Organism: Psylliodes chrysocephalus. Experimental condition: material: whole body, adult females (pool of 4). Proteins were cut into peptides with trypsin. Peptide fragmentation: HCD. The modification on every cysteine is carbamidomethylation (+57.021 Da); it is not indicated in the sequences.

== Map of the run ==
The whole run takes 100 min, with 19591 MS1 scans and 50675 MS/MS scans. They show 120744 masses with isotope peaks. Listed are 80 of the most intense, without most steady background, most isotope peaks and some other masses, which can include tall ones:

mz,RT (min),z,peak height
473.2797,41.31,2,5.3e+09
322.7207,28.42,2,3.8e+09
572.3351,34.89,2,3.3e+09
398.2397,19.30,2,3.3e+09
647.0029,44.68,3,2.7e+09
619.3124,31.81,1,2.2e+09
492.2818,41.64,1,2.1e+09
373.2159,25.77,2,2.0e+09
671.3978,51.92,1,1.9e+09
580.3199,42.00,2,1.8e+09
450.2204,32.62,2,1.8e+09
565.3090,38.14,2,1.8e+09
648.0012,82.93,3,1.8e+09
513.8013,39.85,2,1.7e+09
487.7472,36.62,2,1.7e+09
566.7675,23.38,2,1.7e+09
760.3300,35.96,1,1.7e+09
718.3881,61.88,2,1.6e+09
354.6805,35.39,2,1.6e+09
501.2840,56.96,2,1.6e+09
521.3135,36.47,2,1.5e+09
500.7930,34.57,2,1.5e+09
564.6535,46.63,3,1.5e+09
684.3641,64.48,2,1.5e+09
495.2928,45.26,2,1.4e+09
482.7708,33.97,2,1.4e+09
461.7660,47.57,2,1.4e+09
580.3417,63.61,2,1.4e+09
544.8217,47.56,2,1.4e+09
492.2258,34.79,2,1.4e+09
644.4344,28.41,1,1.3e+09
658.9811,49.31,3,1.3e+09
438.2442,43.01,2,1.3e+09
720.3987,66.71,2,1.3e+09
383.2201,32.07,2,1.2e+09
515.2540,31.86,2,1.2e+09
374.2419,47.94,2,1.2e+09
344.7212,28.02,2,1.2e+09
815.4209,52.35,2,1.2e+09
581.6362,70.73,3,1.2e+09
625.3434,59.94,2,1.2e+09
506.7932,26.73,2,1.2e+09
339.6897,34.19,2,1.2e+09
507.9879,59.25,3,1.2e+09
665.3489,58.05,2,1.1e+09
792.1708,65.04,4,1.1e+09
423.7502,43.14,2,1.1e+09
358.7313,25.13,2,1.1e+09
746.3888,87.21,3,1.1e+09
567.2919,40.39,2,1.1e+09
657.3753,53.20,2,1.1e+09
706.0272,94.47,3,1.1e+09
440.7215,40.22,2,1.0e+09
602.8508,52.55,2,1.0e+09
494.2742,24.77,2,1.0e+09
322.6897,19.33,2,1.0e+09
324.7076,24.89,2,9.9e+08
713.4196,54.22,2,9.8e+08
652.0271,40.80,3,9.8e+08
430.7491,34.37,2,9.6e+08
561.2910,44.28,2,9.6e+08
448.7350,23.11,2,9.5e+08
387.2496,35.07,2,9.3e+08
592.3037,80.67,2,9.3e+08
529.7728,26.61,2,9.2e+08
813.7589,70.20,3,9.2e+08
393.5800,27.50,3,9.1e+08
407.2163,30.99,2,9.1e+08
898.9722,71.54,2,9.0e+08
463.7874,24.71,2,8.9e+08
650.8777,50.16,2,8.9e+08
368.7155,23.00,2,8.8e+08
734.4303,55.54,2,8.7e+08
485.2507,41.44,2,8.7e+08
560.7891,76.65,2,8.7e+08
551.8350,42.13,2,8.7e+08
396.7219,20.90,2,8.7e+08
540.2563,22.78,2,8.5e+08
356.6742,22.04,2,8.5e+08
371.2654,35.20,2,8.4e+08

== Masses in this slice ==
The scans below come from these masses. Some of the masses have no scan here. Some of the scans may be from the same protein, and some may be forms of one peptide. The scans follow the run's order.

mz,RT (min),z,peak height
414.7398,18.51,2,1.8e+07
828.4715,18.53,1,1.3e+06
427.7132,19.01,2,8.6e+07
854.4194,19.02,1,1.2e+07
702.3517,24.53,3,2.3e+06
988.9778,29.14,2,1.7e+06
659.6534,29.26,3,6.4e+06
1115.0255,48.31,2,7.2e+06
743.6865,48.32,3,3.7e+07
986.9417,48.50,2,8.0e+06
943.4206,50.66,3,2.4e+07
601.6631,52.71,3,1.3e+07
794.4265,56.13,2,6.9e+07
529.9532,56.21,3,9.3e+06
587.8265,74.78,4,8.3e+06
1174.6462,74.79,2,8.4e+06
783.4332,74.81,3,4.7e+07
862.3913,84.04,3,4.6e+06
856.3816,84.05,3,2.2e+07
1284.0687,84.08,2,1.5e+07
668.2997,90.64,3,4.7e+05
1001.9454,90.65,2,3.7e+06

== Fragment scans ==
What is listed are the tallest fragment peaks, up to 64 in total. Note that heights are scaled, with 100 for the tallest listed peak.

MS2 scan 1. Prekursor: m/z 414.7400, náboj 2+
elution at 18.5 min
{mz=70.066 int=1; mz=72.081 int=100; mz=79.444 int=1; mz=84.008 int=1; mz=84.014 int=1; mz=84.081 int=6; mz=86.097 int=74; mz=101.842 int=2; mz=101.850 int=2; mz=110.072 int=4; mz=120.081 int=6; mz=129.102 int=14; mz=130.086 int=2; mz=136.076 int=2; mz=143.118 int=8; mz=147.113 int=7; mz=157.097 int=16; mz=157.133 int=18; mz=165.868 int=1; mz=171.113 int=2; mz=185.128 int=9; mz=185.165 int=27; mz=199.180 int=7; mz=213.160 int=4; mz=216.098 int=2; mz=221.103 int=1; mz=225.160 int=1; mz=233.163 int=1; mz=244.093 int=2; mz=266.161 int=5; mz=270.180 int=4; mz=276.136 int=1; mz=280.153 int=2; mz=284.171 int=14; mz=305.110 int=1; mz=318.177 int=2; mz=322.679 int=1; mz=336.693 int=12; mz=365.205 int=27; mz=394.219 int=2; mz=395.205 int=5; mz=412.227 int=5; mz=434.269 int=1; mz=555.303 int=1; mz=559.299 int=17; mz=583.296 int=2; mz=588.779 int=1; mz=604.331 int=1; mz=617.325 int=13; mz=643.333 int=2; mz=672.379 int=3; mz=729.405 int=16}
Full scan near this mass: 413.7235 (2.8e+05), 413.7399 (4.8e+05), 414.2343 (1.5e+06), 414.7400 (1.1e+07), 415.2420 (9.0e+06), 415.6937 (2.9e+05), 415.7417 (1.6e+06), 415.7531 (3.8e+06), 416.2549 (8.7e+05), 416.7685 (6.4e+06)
Fragment matches:
immonium V 72.081
immonium K-NH3 84.081
immonium L/I 86.097
immonium H 110.072
immonium F 120.081
a2 129.102
y1-NH3 130.086
internal-GL-CO 143.118
y1 147.113
b2 157.097
internal-GL 171.113
y2-H2O 266.161
b3 270.180
internal-FQ 276.136
y4++ 280.153
y2 284.171
y5++ 336.693
y6++ 365.205
y3-H2O 394.219
y3-NH3 395.205
y3 412.227
y4 559.299
y5 672.379
y6 729.405
Assignment: VGLFQHK
Confidence in the match: 99%
Protein: Beta-ureidopropionase (PSYICH_LOCUS4799, A0A9P0G6J3)

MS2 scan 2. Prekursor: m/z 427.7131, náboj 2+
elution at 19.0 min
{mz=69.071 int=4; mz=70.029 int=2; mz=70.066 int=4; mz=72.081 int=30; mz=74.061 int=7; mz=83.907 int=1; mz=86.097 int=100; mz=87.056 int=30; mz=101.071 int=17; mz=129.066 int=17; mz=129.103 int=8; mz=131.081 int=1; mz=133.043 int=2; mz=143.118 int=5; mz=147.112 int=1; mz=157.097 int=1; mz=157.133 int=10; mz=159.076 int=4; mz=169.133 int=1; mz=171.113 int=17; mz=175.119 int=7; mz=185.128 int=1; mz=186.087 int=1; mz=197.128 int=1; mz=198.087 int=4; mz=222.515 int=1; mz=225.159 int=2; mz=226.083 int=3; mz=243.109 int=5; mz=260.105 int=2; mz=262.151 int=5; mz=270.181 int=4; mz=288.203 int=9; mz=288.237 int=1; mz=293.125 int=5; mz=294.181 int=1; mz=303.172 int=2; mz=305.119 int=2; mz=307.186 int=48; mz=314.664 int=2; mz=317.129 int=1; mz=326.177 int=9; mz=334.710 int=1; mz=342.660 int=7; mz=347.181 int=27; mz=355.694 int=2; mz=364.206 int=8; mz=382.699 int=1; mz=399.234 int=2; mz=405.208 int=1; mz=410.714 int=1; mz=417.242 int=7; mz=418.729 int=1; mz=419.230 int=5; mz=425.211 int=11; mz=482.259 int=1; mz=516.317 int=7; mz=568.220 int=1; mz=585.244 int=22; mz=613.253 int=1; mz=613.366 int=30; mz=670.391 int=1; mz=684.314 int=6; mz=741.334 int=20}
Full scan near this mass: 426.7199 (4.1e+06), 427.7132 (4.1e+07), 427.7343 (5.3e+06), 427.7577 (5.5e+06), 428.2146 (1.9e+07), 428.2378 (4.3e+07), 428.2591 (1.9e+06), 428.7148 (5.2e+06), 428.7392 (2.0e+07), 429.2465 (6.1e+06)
Fragment matches:
immonium V 72.081
immonium L/I 86.097
internal-GV-CO 129.103
immonium C(cam) 133.043
a2 143.118
internal-GV 157.097
b2 171.113
y1 175.119
internal-VC 260.105
y2 262.151
b3 270.181
y4++ 293.125
internal-GVC 317.129
y5++ 342.660
y3 425.211
y4-NH3 568.220
y4 585.244
y5 684.314
y6 741.334
Assignment: IGVCYSR
Confidence in the match: 99%
Protein: Beta-ureidopropionase (PSYICH_LOCUS4799, A0A9P0G6J3)

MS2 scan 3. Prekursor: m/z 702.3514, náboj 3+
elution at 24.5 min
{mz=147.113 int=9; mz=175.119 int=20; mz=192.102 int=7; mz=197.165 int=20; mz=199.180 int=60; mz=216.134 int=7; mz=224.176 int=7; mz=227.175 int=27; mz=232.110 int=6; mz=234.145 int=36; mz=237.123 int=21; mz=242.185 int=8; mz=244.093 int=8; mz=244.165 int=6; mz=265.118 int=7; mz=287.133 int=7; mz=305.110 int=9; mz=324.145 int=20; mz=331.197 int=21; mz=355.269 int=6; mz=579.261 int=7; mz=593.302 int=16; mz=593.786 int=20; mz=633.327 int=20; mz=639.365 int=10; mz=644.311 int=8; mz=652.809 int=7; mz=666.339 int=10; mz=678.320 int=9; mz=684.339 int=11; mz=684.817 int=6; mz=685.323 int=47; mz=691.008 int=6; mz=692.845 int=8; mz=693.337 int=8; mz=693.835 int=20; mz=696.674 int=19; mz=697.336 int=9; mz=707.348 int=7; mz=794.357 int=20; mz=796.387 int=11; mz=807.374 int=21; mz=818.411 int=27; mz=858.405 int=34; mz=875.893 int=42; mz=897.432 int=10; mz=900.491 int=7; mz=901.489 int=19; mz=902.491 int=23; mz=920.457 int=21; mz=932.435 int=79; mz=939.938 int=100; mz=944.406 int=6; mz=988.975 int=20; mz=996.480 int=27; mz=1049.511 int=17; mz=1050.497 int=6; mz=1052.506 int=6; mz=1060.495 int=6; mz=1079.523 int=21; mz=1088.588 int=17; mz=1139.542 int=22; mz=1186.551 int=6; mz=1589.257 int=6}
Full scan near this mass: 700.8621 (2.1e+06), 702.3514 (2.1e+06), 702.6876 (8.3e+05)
Fragment matches:
y1 147.113
y2-H2O 216.134
b2-H2O 224.176
y2 234.145
b2 242.185
b3 355.269
y5 579.261
b10++ 593.302
y10++ 593.786
y11++ 644.311
y6 678.320
parent-NH3+++ 696.674
y14++ 794.357
y7 807.374
y15++ 875.893
b8-H2O 901.489
y8 920.457
y16++ 932.435
y17++ 988.975
y9 1049.511
y10 1186.551
Assignment: KILYGNETHEIEVSEESK
Confidence in the match: 99%
Protein: Beta-ureidopropionase (PSYICH_LOCUS4799, A0A9P0G6J3)

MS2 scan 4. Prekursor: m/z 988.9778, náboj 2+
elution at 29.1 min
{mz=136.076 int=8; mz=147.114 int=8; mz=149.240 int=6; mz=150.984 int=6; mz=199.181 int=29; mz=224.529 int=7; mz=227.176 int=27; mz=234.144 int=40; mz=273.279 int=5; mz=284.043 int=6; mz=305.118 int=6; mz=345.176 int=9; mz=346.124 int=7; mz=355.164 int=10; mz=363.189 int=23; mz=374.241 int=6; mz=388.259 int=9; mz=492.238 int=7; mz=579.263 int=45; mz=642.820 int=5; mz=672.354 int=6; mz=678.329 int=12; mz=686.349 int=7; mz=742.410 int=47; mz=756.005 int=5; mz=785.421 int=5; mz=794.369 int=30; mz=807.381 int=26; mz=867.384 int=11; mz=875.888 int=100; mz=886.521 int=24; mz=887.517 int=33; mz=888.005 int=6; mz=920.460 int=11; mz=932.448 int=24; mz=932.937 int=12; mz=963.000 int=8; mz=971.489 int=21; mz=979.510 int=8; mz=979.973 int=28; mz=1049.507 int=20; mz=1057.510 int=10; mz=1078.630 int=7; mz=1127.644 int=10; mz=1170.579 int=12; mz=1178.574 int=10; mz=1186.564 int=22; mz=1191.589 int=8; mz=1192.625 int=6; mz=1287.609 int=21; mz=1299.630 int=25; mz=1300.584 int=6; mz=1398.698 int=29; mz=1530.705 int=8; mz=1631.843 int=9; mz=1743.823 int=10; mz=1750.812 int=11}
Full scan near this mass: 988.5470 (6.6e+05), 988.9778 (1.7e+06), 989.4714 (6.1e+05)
Against scan 3, the neutral mass is about 128.09 Da lighter. The peaks in common include scan 3's y6, y7, y8, y9, y10, y14++, y15++ and y16++. Shifted by that mass: scan 3's b3 to 227.176 (b2 here).
Fragment matches:
immonium Y 136.076
y1 147.114
a2 199.181
b2 227.176
y2 234.144
y3-H2O 345.176
internal-SEE 346.124
y3 363.189
y4 492.238
y5 579.263
y6 678.329
y14++ 794.369
y7 807.381
y15-NH3++ 867.384
y15++ 875.888
y8 920.460
y16++ 932.448
parent-H2O++ 979.973
y9 1049.507
b9 1057.510
b10 1170.579
y10 1186.564
y11 1287.609
b11 1299.630
b12 1398.698
y13 1530.705
b15 1743.823
y15 1750.812
Assignment: ILYGNETHEIEVSEESK
Confidence in the match: 99%
Protein: Beta-ureidopropionase (PSYICH_LOCUS4799, A0A9P0G6J3)

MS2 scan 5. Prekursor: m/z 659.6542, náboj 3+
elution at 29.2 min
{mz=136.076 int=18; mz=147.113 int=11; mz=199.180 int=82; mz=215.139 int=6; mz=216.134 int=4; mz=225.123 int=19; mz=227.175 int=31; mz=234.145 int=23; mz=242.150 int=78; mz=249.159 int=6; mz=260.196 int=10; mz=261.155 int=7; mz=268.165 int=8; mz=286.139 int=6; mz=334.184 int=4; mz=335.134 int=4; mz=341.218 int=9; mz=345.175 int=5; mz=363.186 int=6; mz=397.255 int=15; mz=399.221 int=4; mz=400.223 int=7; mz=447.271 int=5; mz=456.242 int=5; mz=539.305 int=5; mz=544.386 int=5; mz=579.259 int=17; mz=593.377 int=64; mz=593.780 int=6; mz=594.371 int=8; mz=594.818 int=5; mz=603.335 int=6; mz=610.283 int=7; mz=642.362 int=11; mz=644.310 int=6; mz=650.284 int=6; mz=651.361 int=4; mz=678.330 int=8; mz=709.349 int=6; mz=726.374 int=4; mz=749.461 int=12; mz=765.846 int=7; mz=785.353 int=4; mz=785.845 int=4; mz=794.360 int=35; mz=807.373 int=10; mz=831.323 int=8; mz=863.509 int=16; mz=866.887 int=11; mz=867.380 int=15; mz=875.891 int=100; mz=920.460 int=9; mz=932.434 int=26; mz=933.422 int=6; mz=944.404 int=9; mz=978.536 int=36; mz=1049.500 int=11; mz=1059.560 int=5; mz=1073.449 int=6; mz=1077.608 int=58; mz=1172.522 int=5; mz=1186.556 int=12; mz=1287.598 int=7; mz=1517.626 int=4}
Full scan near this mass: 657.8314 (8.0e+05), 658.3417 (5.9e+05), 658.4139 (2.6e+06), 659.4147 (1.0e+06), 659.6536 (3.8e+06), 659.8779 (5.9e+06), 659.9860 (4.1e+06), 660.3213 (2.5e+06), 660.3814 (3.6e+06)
The same neutral mass as scan 4, in a different charge state and at about the same time. Shared peaks include that scan's y7, y8, y9, y10, y11, y14++, y15++ and y16++.
Fragment matches:
immonium Y 136.076
y1 147.113
a2 199.180
y2-H2O 216.134
b2 227.175
y2 234.145
internal-YGN 335.134
y3-H2O 345.175
y3 363.186
y5 579.259
y10++ 593.780
y11++ 644.310
y6 678.330
y13++ 765.846
y14-H2O++ 785.353
y14-NH3++ 785.845
y14++ 794.360
y7 807.373
y15-H2O++ 866.887
y15-NH3++ 867.380
y15++ 875.891
y8 920.460
y16++ 932.434
y9 1049.500
y10 1186.556
y11 1287.598
Assignment: ILYGNETHEIEVSEESK
Confidence in the match: 99%
Protein: Beta-ureidopropionase (PSYICH_LOCUS4799, A0A9P0G6J3)

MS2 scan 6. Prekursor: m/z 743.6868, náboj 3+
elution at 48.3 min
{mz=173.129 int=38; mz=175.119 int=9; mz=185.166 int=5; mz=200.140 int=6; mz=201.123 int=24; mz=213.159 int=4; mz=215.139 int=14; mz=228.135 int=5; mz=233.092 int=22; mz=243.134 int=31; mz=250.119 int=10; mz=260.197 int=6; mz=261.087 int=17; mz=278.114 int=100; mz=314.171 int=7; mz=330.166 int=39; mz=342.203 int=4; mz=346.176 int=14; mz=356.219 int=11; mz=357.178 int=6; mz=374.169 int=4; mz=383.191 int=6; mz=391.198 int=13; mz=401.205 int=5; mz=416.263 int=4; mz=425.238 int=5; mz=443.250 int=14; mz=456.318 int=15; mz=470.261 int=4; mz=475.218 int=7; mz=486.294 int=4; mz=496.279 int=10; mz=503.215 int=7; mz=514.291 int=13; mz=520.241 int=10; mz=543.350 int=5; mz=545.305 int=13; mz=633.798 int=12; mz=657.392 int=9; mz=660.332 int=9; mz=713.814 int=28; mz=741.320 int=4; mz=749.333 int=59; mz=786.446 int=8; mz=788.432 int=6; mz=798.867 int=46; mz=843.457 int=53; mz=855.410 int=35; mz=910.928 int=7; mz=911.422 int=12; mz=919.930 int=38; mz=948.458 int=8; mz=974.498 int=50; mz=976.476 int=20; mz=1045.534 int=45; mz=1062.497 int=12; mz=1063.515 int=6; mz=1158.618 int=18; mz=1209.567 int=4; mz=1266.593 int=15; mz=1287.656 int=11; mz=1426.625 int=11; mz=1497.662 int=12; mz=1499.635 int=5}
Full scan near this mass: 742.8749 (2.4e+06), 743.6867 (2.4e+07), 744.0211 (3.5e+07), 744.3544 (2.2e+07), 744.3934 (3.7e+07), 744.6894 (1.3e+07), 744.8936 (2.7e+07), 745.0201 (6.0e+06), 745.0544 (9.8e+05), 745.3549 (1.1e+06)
Fragment matches:
y1 175.119
internal-LV-CO 185.166
internal-NI-CO 200.140
internal-LV 213.159
internal-IE-CO 215.139
internal-NI 228.135
internal-IE 243.134
a2 250.119
b2-NH3 261.087
b2 278.114
internal-ELV 342.203
internal-IEL 356.219
internal-NIE 357.178
b3-NH3 374.169
b3 391.198
y3 416.263
internal-NIEL 470.261
b4-NH3 503.215
b4 520.241
y4 545.305
y10++ 633.798
y5 660.332
y11++ 713.814
y12++ 749.333
y6 788.432
y13++ 798.867
y14++ 855.410
y15-H2O++ 910.928
y15-NH3++ 911.422
y15++ 919.930
y7 948.458
y16++ 976.476
y8 1062.497
y9 1209.567
y10 1266.593
y11 1426.625
y12 1497.662
Assignment: YNIELVACGFNCKDEQLR
Confidence in the match: 99%
Protein: Beta-ureidopropionase (PSYICH_LOCUS4799, A0A9P0G6J3)

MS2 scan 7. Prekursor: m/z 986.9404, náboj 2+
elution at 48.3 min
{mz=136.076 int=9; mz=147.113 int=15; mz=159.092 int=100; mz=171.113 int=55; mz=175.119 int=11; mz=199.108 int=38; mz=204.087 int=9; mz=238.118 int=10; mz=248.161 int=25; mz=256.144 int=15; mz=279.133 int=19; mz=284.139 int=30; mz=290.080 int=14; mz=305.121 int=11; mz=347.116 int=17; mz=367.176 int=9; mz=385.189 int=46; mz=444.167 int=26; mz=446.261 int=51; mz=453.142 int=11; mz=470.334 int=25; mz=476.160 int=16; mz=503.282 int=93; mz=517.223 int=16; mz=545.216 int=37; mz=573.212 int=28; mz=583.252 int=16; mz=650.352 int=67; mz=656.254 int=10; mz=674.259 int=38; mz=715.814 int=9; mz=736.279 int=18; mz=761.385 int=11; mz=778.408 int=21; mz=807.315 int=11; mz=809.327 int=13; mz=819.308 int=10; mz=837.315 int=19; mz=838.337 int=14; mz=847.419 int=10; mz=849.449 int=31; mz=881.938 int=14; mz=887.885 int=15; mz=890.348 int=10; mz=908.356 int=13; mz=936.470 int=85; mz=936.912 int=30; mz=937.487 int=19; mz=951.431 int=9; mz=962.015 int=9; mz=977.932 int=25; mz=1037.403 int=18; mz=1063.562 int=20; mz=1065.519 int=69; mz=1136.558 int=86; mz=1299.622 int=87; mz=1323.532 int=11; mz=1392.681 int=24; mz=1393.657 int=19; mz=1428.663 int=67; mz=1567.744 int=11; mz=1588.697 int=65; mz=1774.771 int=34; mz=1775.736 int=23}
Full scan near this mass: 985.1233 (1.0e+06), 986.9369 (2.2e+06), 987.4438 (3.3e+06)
Fragment matches:
immonium Y 136.076
y1 147.113
immonium W 159.092
a2 171.113
b2 199.108
y2 248.161
internal-PW-CO 256.144
internal-PW 284.139
internal-CE 290.080
internal-WC 347.116
b3-H2O 367.176
b3 385.189
internal-PWC 444.167
y4 446.261
internal-CEY 453.142
internal-WCE 476.160
y5 503.282
a4 517.223
b4 545.216
internal-PWCE 573.212
y6 650.352
b5-H2O 656.254
b5 674.259
internal-PWCEY 736.279
y7-NH3 761.385
y7 778.408
internal-PWCEYA 807.315
a6 809.327
b6-H2O 819.308
b6 837.315
y8 849.449
y15++ 887.885
b7-H2O 890.348
b7 908.356
y9 936.470
parent-H2O++ 977.932
b8 1037.403
y10 1065.519
y11 1136.558
y12 1299.622
b11 1323.532
y13 1428.663
y14 1588.697
y15 1774.771
Assignment: TPWCEYAESAQFGPTTK
Confidence in the match: 99%
Protein: Beta-ureidopropionase (PSYICH_LOCUS4799, A0A9P0G6J3)

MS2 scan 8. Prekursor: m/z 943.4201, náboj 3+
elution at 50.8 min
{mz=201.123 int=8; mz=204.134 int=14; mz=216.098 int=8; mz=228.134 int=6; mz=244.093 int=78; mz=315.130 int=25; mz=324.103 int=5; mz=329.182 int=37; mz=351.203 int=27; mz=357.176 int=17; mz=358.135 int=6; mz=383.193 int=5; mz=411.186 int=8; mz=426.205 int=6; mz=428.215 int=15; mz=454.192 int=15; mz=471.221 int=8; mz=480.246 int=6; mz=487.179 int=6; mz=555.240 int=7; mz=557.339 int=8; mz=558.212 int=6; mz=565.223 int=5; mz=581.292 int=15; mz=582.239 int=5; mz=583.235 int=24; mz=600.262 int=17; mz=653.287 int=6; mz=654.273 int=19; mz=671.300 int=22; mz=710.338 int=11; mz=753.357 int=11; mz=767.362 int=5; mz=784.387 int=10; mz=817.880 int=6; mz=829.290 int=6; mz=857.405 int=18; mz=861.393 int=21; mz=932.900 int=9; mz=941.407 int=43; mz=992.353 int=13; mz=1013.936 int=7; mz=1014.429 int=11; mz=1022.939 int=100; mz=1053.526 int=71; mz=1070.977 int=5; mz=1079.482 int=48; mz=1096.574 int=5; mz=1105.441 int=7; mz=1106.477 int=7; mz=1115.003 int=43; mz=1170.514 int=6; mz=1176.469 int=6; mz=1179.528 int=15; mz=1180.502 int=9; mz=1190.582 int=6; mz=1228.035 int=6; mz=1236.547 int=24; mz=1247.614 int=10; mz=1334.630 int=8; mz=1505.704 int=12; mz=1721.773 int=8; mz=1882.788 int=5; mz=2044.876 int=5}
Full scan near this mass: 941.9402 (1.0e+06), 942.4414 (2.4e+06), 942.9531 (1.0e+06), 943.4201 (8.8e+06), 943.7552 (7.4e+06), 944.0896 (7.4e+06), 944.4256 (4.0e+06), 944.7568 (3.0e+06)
Fragment matches:
y2 204.134
a3 216.098
internal-IN 228.134
b3 244.093
internal-NEA 315.130
internal-YC 324.103
a4 329.182
y3 351.203
b4 357.176
internal-INEA 428.215
b5-NH3 454.192
b5 471.221
y4 480.246
y5 581.292
b6-NH3 583.235
b6 600.262
b7-H2O 653.287
b7-NH3 654.273
b7 671.300
y6 710.338
y14++ 753.357
b8-NH3 767.362
b8 784.387
y15++ 817.880
y7 857.405
y16++ 861.393
y17-NH3++ 932.900
y17++ 941.407
y18-H2O++ 1013.936
y18-NH3++ 1014.429
y18++ 1022.939
y9 1053.526
y19-NH3++ 1070.977
y19++ 1079.482
y20-NH3++ 1106.477
y20++ 1115.003
y21-H2O++ 1170.514
y21++ 1179.528
y10 1190.582
y22-NH3++ 1228.035
y22++ 1236.547
y11 1247.614
y12 1334.630
y14 1505.704
y16 1721.773
y18 2044.876
Assignment: AGDINEAIYCSEGNSGHPVFETEFGK
Confidence in the match: 99%
Protein: Beta-ureidopropionase (PSYICH_LOCUS4799, A0A9P0G6J3)

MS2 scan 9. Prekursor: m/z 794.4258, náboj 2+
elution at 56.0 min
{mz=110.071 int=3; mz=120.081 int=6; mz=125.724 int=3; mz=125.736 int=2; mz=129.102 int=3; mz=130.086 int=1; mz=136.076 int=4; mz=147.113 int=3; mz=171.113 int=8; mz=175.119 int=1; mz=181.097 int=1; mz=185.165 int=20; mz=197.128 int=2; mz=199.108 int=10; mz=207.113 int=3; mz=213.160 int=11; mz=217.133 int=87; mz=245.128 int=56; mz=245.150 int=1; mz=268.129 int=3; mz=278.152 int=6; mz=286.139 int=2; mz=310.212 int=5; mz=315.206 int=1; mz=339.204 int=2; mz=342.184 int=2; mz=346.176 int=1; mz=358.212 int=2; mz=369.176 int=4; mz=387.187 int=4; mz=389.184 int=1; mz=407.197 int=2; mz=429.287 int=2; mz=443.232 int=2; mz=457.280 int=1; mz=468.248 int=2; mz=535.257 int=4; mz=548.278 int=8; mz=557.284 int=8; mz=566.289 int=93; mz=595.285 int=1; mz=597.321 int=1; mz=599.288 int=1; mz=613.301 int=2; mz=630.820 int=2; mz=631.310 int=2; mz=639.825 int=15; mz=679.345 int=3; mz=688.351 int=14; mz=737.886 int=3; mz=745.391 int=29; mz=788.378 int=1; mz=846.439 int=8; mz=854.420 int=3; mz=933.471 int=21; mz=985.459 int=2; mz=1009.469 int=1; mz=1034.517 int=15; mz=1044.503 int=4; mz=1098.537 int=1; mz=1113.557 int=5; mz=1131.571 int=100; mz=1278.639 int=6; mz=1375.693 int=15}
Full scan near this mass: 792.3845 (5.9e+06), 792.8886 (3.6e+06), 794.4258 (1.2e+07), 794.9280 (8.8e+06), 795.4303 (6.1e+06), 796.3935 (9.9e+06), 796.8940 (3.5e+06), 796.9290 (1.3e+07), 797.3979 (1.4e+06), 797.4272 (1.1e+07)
Fragment matches:
immonium F 120.081
y1-H2O 129.102
y1-NH3 130.086
y1 147.113
internal-PT-CO 171.113
internal-PT-H2O 181.097
a2 185.165
internal-VP 197.128
internal-PT 199.108
b2 213.160
internal-PF-CO 217.133
internal-PF 245.128
internal-PTS-H2O 268.129
y2 278.152
internal-PTS 286.139
b3 310.212
internal-PIQ 339.204
internal-PFP 342.184
internal-FPT 346.176
internal-PTST 387.187
y3-H2O 389.184
y3 407.197
a4 429.287
internal-PFPT 443.232
b4 457.280
internal-PIQE 468.248
y4 535.257
y10-H2O++ 557.284
y10++ 566.289
internal-PTSTPI 597.321
internal-PIQEM 599.288
y11-H2O++ 630.820
y5-NH3 631.310
y11++ 639.825
y12-H2O++ 679.345
y12++ 688.351
y13++ 737.886
y6 745.391
y7 846.439
y8 933.471
y9 1034.517
y10-H2O 1113.557
y10 1131.571
y11 1278.639
y12 1375.693
Assignment: LVPFPTSTPIQEMK
Confidence in the match: 99%
Protein: Beta-ureidopropionase (PSYICH_LOCUS4799, A0A9P0G6J3)

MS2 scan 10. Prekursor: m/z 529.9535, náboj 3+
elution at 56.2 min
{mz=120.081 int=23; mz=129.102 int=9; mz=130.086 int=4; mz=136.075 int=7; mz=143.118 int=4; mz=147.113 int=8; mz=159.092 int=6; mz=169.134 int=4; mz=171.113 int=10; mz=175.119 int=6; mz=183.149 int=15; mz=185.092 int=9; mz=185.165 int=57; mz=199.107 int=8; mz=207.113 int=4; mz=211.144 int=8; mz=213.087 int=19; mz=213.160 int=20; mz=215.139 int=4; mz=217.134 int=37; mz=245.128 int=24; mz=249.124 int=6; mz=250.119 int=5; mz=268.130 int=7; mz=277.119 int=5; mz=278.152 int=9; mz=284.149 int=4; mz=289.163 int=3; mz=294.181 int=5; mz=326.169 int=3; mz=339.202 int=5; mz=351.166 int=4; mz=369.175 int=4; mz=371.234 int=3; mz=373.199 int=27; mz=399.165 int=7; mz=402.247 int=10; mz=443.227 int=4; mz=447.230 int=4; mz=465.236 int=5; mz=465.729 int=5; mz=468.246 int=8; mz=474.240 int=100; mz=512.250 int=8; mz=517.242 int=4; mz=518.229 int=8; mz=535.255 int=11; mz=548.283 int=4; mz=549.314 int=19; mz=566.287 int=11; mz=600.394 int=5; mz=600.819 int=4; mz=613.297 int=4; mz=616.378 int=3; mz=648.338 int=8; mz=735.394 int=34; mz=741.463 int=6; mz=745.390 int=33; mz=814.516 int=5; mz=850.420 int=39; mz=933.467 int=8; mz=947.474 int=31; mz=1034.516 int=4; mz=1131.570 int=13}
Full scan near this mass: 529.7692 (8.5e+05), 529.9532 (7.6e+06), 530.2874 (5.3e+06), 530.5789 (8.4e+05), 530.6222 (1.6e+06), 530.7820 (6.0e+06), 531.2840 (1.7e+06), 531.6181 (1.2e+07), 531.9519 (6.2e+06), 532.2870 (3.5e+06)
The same neutral mass as scan 9, at another charge and at about the same time. Recurring here: that scan's y1, y2, y4, y6, y8, y9, y10 and y10++.
Fragment matches:
immonium F 120.081
y1-H2O 129.102
y1-NH3 130.086
y1 147.113
a2 185.165
b2 213.160
y4++ 268.130
y2 278.152
internal-PIQ 339.202
y6++ 373.199
internal-PFPT 443.227
internal-PIQE 468.246
y4-H2O 517.242
y4-NH3 518.229
y4 535.255
y10++ 566.287
y5 648.338
y6 745.390
y8 933.467
y9 1034.516
y10 1131.570
Assignment: LVPFPTSTPIQEMK
Confidence in the match: 99%
Protein: Beta-ureidopropionase (PSYICH_LOCUS4799, A0A9P0G6J3)
Probable co-eluting peptide: IPDWFLNR [z=2] - y1 175.119, b2 211.144, y2 289.163, b3 326.169, y3 402.247, b4 512.250, y4 549.314, y5 735.394, y6 850.420, y7 947.474

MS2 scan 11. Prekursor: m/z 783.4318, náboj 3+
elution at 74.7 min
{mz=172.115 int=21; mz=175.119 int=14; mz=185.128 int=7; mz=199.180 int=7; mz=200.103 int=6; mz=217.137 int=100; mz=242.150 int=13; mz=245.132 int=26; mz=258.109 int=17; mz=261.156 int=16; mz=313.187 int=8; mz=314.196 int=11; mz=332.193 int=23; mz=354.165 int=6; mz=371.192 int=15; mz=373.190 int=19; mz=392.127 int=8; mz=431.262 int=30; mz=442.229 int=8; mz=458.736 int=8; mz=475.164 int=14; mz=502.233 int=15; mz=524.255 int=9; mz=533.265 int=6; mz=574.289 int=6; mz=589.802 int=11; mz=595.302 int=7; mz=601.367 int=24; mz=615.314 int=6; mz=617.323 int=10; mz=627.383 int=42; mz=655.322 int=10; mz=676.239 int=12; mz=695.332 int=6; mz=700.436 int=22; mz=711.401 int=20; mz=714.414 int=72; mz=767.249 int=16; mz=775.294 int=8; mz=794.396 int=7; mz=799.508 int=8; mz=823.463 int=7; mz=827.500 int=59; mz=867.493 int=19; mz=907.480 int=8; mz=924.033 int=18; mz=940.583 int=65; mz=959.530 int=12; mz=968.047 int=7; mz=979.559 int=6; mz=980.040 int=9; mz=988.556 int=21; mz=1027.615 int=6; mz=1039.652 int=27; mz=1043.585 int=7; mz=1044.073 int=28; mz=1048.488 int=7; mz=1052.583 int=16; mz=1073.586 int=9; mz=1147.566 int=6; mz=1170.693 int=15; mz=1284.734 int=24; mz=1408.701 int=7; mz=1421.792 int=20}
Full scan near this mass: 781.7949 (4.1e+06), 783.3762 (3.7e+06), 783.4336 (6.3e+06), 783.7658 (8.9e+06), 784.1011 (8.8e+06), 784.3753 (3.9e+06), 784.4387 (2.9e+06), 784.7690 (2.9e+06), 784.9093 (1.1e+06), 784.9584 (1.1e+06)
Fragment matches:
y1 175.119
internal-LA 185.128
internal-AQ 200.103
a2 217.137
internal-LQ 242.150
b2 245.132
internal-QE 258.109
internal-LAQ 313.187
y5++ 314.196
internal-LQE 371.192
b3 373.190
internal-QELA 442.229
b4 502.233
b10++ 589.802
b5 615.314
y5 627.383
b11++ 655.322
y12++ 711.401
y6 714.414
y14-NH3++ 823.463
y7 827.500
y15++ 867.493
y16++ 924.033
y8 940.583
y17-NH3++ 980.040
y17++ 988.556
y9 1039.652
y18-H2O++ 1043.585
y18-NH3++ 1044.073
y18++ 1052.583
y10 1170.693
y11 1284.734
b12 1408.701
y12 1421.792
Assignment: MLQELAQIHNMVIISPILER
Confidence in the match: 99%
Protein: Beta-ureidopropionase (PSYICH_LOCUS4799, A0A9P0G6J3)

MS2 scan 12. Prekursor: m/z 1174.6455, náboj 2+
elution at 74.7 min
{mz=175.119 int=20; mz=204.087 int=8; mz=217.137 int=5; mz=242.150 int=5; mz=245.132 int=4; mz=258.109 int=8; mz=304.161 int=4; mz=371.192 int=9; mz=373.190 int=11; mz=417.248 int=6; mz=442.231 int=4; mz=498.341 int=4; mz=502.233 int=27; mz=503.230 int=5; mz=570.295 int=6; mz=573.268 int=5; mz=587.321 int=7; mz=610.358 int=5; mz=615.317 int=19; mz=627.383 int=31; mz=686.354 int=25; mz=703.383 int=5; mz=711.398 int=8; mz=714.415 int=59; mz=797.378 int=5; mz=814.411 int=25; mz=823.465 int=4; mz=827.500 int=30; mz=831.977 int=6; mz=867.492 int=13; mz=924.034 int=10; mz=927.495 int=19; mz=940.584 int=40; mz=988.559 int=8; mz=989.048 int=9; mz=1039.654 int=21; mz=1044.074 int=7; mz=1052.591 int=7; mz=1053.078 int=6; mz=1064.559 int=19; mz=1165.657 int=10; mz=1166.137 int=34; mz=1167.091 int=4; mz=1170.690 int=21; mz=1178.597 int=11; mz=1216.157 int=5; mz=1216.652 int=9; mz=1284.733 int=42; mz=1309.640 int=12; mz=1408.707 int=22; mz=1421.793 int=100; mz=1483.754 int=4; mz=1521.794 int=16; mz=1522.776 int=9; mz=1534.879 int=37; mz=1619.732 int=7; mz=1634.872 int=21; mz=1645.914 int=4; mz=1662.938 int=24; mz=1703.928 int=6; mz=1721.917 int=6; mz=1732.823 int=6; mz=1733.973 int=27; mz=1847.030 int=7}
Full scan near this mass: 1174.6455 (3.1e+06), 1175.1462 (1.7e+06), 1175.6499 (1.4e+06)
Same neutral mass as scan 11, at another charge and at about the same time. Shared peaks include scan 11's y10, y11, y12, y12++, y15++, y16++, y17++ and y18++.
Fragment matches:
y1 175.119
a2 217.137
internal-LQ 242.150
b2 245.132
internal-QE 258.109
y2 304.161
internal-LQE 371.192
b3 373.190
y3 417.248
internal-QELA 442.231
b4 502.233
a5 587.321
y5-NH3 610.358
b5 615.317
y5 627.383
b6 686.354
y12++ 711.398
y6 714.415
b7-NH3 797.378
b7 814.411
y14-NH3++ 823.465
y7 827.500
y14++ 831.977
y15++ 867.492
y16++ 924.034
b8 927.495
y8 940.584
y17++ 988.559
y9 1039.654
y18-NH3++ 1044.074
y18++ 1052.591
b9 1064.559
parent-NH3++ 1166.137
y10 1170.690
b10 1178.597
y11 1284.733
b11 1309.640
b12 1408.707
y12 1421.793
b13 1521.794
y13 1534.879
b14 1634.872
y14-NH3 1645.914
y14 1662.938
b15 1721.917
y15 1733.973
Assignment: MLQELAQIHNMVIISPILER
Confidence in the match: 99%
Protein: Beta-ureidopropionase (PSYICH_LOCUS4799, A0A9P0G6J3)

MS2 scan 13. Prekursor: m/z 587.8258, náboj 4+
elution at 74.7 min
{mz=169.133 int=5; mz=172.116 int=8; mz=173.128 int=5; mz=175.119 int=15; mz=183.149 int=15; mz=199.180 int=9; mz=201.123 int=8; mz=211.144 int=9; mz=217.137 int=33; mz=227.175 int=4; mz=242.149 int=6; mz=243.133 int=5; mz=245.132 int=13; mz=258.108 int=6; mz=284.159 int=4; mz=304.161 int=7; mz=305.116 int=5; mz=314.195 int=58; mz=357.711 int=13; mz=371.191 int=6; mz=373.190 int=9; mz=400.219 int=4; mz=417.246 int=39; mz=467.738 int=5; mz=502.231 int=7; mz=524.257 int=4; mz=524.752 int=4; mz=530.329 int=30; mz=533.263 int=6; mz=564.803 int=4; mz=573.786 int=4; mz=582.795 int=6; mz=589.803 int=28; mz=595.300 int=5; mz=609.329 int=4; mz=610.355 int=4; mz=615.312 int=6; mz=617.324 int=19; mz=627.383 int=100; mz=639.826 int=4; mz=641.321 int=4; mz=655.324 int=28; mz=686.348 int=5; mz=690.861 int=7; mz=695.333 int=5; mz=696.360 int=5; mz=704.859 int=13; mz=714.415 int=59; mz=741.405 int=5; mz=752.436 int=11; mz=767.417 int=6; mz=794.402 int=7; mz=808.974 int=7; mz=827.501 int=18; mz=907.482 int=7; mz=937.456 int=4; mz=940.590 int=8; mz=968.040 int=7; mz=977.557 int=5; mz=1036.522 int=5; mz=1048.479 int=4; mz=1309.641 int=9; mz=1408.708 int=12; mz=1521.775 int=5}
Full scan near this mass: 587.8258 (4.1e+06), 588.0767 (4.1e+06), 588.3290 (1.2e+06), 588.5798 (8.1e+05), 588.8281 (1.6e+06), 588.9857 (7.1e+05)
The same neutral mass as scan 11, at another charge and at about the same time. The peaks in common include that scan's b11++, b12, y1, y5, y5++, y6, y7 and y8.
Fragment matches:
internal-IS-CO 173.128
y1 175.119
internal-PI-CO 183.149
internal-II-CO 199.180
internal-IS 201.123
internal-PI 211.144
a2 217.137
internal-II 227.175
internal-LQ 242.149
internal-EL 243.133
b2 245.132
internal-QE 258.108
y2 304.161
y5++ 314.195
y6++ 357.711
internal-LQE 371.191
b3 373.190
y3-NH3 400.219
y3 417.246
b4 502.231
y4 530.329
b10++ 589.803
y5-NH3 610.355
b5 615.312
y5 627.383
b11++ 655.324
b6 686.348
b12++ 704.859
y6 714.415
y7 827.501
y8 940.590
b11 1309.641
b12 1408.708
Assignment: MLQELAQIHNMVIISPILER
Confidence in the match: 99%
Protein: Beta-ureidopropionase (PSYICH_LOCUS4799, A0A9P0G6J3)

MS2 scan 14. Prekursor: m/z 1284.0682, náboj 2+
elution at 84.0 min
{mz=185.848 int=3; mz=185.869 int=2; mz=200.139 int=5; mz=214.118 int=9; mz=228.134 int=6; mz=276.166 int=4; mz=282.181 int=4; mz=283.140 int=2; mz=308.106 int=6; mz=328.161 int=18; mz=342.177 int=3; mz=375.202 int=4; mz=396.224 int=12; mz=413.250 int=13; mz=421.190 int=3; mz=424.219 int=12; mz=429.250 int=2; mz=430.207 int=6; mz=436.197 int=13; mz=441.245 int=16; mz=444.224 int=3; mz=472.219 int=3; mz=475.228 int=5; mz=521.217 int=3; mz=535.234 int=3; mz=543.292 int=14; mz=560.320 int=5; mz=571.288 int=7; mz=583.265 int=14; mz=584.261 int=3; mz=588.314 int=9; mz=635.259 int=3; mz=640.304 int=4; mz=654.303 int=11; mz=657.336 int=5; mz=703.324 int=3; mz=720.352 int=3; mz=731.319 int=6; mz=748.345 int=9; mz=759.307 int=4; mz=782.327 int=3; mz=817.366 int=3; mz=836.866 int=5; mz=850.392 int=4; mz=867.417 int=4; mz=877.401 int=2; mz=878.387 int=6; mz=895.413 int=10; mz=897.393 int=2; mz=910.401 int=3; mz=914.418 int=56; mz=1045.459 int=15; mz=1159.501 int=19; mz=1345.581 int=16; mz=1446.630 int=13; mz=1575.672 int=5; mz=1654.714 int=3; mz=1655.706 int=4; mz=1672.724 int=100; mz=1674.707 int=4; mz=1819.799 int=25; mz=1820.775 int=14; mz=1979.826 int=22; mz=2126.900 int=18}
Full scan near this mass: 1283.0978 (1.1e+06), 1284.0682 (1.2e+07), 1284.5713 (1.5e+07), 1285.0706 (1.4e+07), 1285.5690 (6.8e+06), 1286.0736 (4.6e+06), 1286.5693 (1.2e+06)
Fragment matches:
internal-NI-CO 200.139
b3 214.118
internal-NI 228.134
y2 276.166
internal-FC 308.106
b4 328.161
internal-NIF 375.202
a5 413.250
internal-IFC 421.190
b5-NH3 424.219
y3 436.197
b5 441.245
internal-NIFC 535.234
a6 560.320
b6-NH3 571.288
y4 583.265
b6 588.314
y5 654.303
a7 720.352
b7-NH3 731.319
b7 748.345
y6 817.366
y13++ 836.866
a8 867.417
b8-H2O 877.401
b8-NH3 878.387
b8 895.413
y7-NH3 897.393
y14++ 910.401
y7 914.418
y8 1045.459
y9 1159.501
y10 1345.581
y11 1446.630
y12 1575.672
y13-H2O 1654.714
y13-NH3 1655.706
y13 1672.724
y14 1819.799
y15 1979.826
y16 2126.900
Assignment: GGVNIFCFPETWNMPYAFCTR
Confidence in the match: 99%
Protein: Beta-ureidopropionase (PSYICH_LOCUS4799, A0A9P0G6J3)

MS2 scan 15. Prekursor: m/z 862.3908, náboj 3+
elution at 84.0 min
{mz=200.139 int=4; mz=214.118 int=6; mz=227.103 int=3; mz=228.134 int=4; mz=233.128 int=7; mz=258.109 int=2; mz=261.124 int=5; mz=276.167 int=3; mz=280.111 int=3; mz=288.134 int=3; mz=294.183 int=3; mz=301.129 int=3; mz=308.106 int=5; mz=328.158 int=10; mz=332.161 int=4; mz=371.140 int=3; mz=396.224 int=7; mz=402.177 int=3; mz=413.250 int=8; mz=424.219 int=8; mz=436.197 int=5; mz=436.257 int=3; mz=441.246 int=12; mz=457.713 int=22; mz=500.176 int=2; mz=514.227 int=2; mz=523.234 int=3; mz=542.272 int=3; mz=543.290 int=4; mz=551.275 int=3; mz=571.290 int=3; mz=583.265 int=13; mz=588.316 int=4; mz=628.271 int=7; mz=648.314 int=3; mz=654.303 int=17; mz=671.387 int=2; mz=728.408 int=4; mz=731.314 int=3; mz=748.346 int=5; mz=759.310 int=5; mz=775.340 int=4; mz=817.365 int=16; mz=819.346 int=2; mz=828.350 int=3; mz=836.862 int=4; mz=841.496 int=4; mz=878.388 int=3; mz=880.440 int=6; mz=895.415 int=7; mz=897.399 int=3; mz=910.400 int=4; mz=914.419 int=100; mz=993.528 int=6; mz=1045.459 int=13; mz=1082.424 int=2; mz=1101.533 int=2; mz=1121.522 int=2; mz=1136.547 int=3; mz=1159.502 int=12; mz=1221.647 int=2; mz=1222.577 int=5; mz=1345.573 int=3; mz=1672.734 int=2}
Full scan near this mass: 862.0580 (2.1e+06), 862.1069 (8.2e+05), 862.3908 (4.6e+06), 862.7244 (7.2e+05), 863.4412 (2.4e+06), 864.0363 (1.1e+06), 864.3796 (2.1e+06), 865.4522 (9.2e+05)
Fragment matches:
internal-NI-CO 200.139
b3 214.118
internal-NI 228.134
internal-FP(+15.99)-CO 233.128
internal-FP(+15.99) 261.124
y2 276.167
internal-FC-CO 280.111
internal-TW 288.134
internal-WN 301.129
internal-FC 308.106
b4 328.158
internal-PYA 332.161
internal-TWN 402.177
a5 413.250
b5-NH3 424.219
y3 436.197
b5 441.246
y7++ 457.713
y8-H2O++ 514.227
y8++ 523.234
b6-NH3 571.290
y4 583.265
b6 588.316
y5 654.303
b7-NH3 731.314
b7 748.346
y6 817.365
b8-NH3 878.388
b8 895.415
y7-NH3 897.399
y7 914.419
y8 1045.459
y9 1159.502
y10 1345.573
Assignment: GGVNIFCFP(+15.99)ETWNMPYAFCTR selected as M+2
Confidence in the match: 75%
Alternative assignments: GGVNIFCFPETW(+15.99)NMPYAFCTR selected as M+2 [15%]
Too few site-determining ions to place the modification firmly.
Protein: Beta-ureidopropionase (PSYICH_LOCUS4799, A0A9P0G6J3)

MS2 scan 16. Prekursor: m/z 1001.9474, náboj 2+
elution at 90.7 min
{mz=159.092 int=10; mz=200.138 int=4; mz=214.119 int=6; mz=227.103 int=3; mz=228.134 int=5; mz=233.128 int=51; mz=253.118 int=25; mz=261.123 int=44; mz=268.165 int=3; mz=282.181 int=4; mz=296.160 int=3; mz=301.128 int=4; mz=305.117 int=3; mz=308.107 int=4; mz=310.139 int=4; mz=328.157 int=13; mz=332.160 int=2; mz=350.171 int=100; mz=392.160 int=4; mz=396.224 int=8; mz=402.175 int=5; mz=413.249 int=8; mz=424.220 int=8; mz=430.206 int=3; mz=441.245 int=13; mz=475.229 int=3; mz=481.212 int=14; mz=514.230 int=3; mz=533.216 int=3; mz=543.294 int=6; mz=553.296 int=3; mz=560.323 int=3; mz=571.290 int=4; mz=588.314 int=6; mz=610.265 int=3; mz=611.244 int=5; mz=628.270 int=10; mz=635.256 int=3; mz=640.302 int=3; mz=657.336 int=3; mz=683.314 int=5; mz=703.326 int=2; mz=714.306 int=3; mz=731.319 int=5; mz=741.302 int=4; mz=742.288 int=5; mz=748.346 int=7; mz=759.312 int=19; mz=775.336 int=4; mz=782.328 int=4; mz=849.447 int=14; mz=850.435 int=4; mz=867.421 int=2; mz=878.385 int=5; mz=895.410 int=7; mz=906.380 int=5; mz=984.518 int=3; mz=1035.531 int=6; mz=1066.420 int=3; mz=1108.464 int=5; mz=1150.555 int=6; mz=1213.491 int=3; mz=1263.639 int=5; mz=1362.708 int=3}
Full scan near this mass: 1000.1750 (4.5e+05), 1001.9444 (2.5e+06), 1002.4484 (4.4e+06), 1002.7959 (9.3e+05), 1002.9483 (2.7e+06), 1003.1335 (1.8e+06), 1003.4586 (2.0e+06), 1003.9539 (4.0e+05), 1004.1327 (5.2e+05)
Relative to scan 14, this peptide measures about 564.24 Da lighter. Recurring here: that scan's b3, b5, b6, b7 and b8. Moved by the same mass: scan 14's y6 to 253.118 (y2 here), y7 to 350.171 (y3 here), y8 to 481.212 (y4 here).
Fragment matches:
immonium W 159.092
internal-NI-CO 200.138
b3 214.119
internal-PE 227.103
internal-NI 228.134
internal-PY-CO 233.128
y2 253.118
internal-PY 261.123
internal-WN 301.128
internal-FC 308.107
y3-H2O 332.160
y3 350.171
internal-TWN 402.175
a5 413.249
b5-NH3 424.220
b5 441.245
y4 481.212
internal-PETW 514.230
internal-TWNM 533.216
b6-NH3 571.290
b6 588.314
internal-PETWN 628.270
b7-NH3 731.319
b7 748.346
internal-PETWNM 759.312
a8 867.421
b8-NH3 878.385
b8 895.410
Assignment: GGVNIFCFPETWNMPYA
Confidence in the match: 99%
Protein: Beta-ureidopropionase (PSYICH_LOCUS4799, A0A9P0G6J3)

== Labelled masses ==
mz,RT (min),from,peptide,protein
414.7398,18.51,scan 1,VGLFQHK,Beta-ureidopropionase (A0A9P0G6J3)
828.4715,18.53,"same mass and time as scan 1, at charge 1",VGLFQHK,Beta-ureidopropionase (A0A9P0G6J3)
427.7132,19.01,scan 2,IGVCYSR,Beta-ureidopropionase (A0A9P0G6J3)
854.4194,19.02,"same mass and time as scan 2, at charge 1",IGVCYSR,Beta-ureidopropionase (A0A9P0G6J3)
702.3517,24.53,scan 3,KILYGNETHEIEVSEESK,Beta-ureidopropionase (A0A9P0G6J3)
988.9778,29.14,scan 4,ILYGNETHEIEVSEESK,Beta-ureidopropionase (A0A9P0G6J3)
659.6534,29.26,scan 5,ILYGNETHEIEVSEESK,Beta-ureidopropionase (A0A9P0G6J3)
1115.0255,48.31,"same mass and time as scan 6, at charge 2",YNIELVACGFNCKDEQLR,Beta-ureidopropionase (A0A9P0G6J3)
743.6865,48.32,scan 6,YNIELVACGFNCKDEQLR,Beta-ureidopropionase (A0A9P0G6J3)
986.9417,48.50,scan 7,TPWCEYAESAQFGPTTK,Beta-ureidopropionase (A0A9P0G6J3)
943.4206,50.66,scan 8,AGDINEAIYCSEGNSGHPVFETEFGK,Beta-ureidopropionase (A0A9P0G6J3)
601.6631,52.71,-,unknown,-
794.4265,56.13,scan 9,LVPFPTSTPIQEMK,Beta-ureidopropionase (A0A9P0G6J3)
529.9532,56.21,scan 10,LVPFPTSTPIQEMK,Beta-ureidopropionase (A0A9P0G6J3)
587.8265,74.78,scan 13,MLQELAQIHNMVIISPILER,Beta-ureidopropionase (A0A9P0G6J3)
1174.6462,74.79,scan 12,MLQELAQIHNMVIISPILER,Beta-ureidopropionase (A0A9P0G6J3)
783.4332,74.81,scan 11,MLQELAQIHNMVIISPILER,Beta-ureidopropionase (A0A9P0G6J3)
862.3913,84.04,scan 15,GGVNIFCFP(+15.99)ETWNMPYAFCTR selected as M+2 (site uncertain),Beta-ureidopropionase (A0A9P0G6J3)
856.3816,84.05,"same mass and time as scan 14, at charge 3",GGVNIFCFPETWNMPYAFCTR,Beta-ureidopropionase (A0A9P0G6J3)
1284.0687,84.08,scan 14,GGVNIFCFPETWNMPYAFCTR,Beta-ureidopropionase (A0A9P0G6J3)
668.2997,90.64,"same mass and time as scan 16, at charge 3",GGVNIFCFPETWNMPYA,Beta-ureidopropionase (A0A9P0G6J3)
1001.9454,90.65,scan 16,GGVNIFCFPETWNMPYA,Beta-ureidopropionase (A0A9P0G6J3)

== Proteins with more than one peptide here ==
- Scans 1, 2, 3, 4, 5, 6, 7, 8, 9, 10, 11, 12, 13, 14, 15 and 16: 11 peptides of Beta-ureidopropionase (PSYICH_LOCUS4799, A0A9P0G6J3). These scans cover residues 27-44, 50-67, 74-94, 111-131, 134-170 and 203-235 of its 385 residues.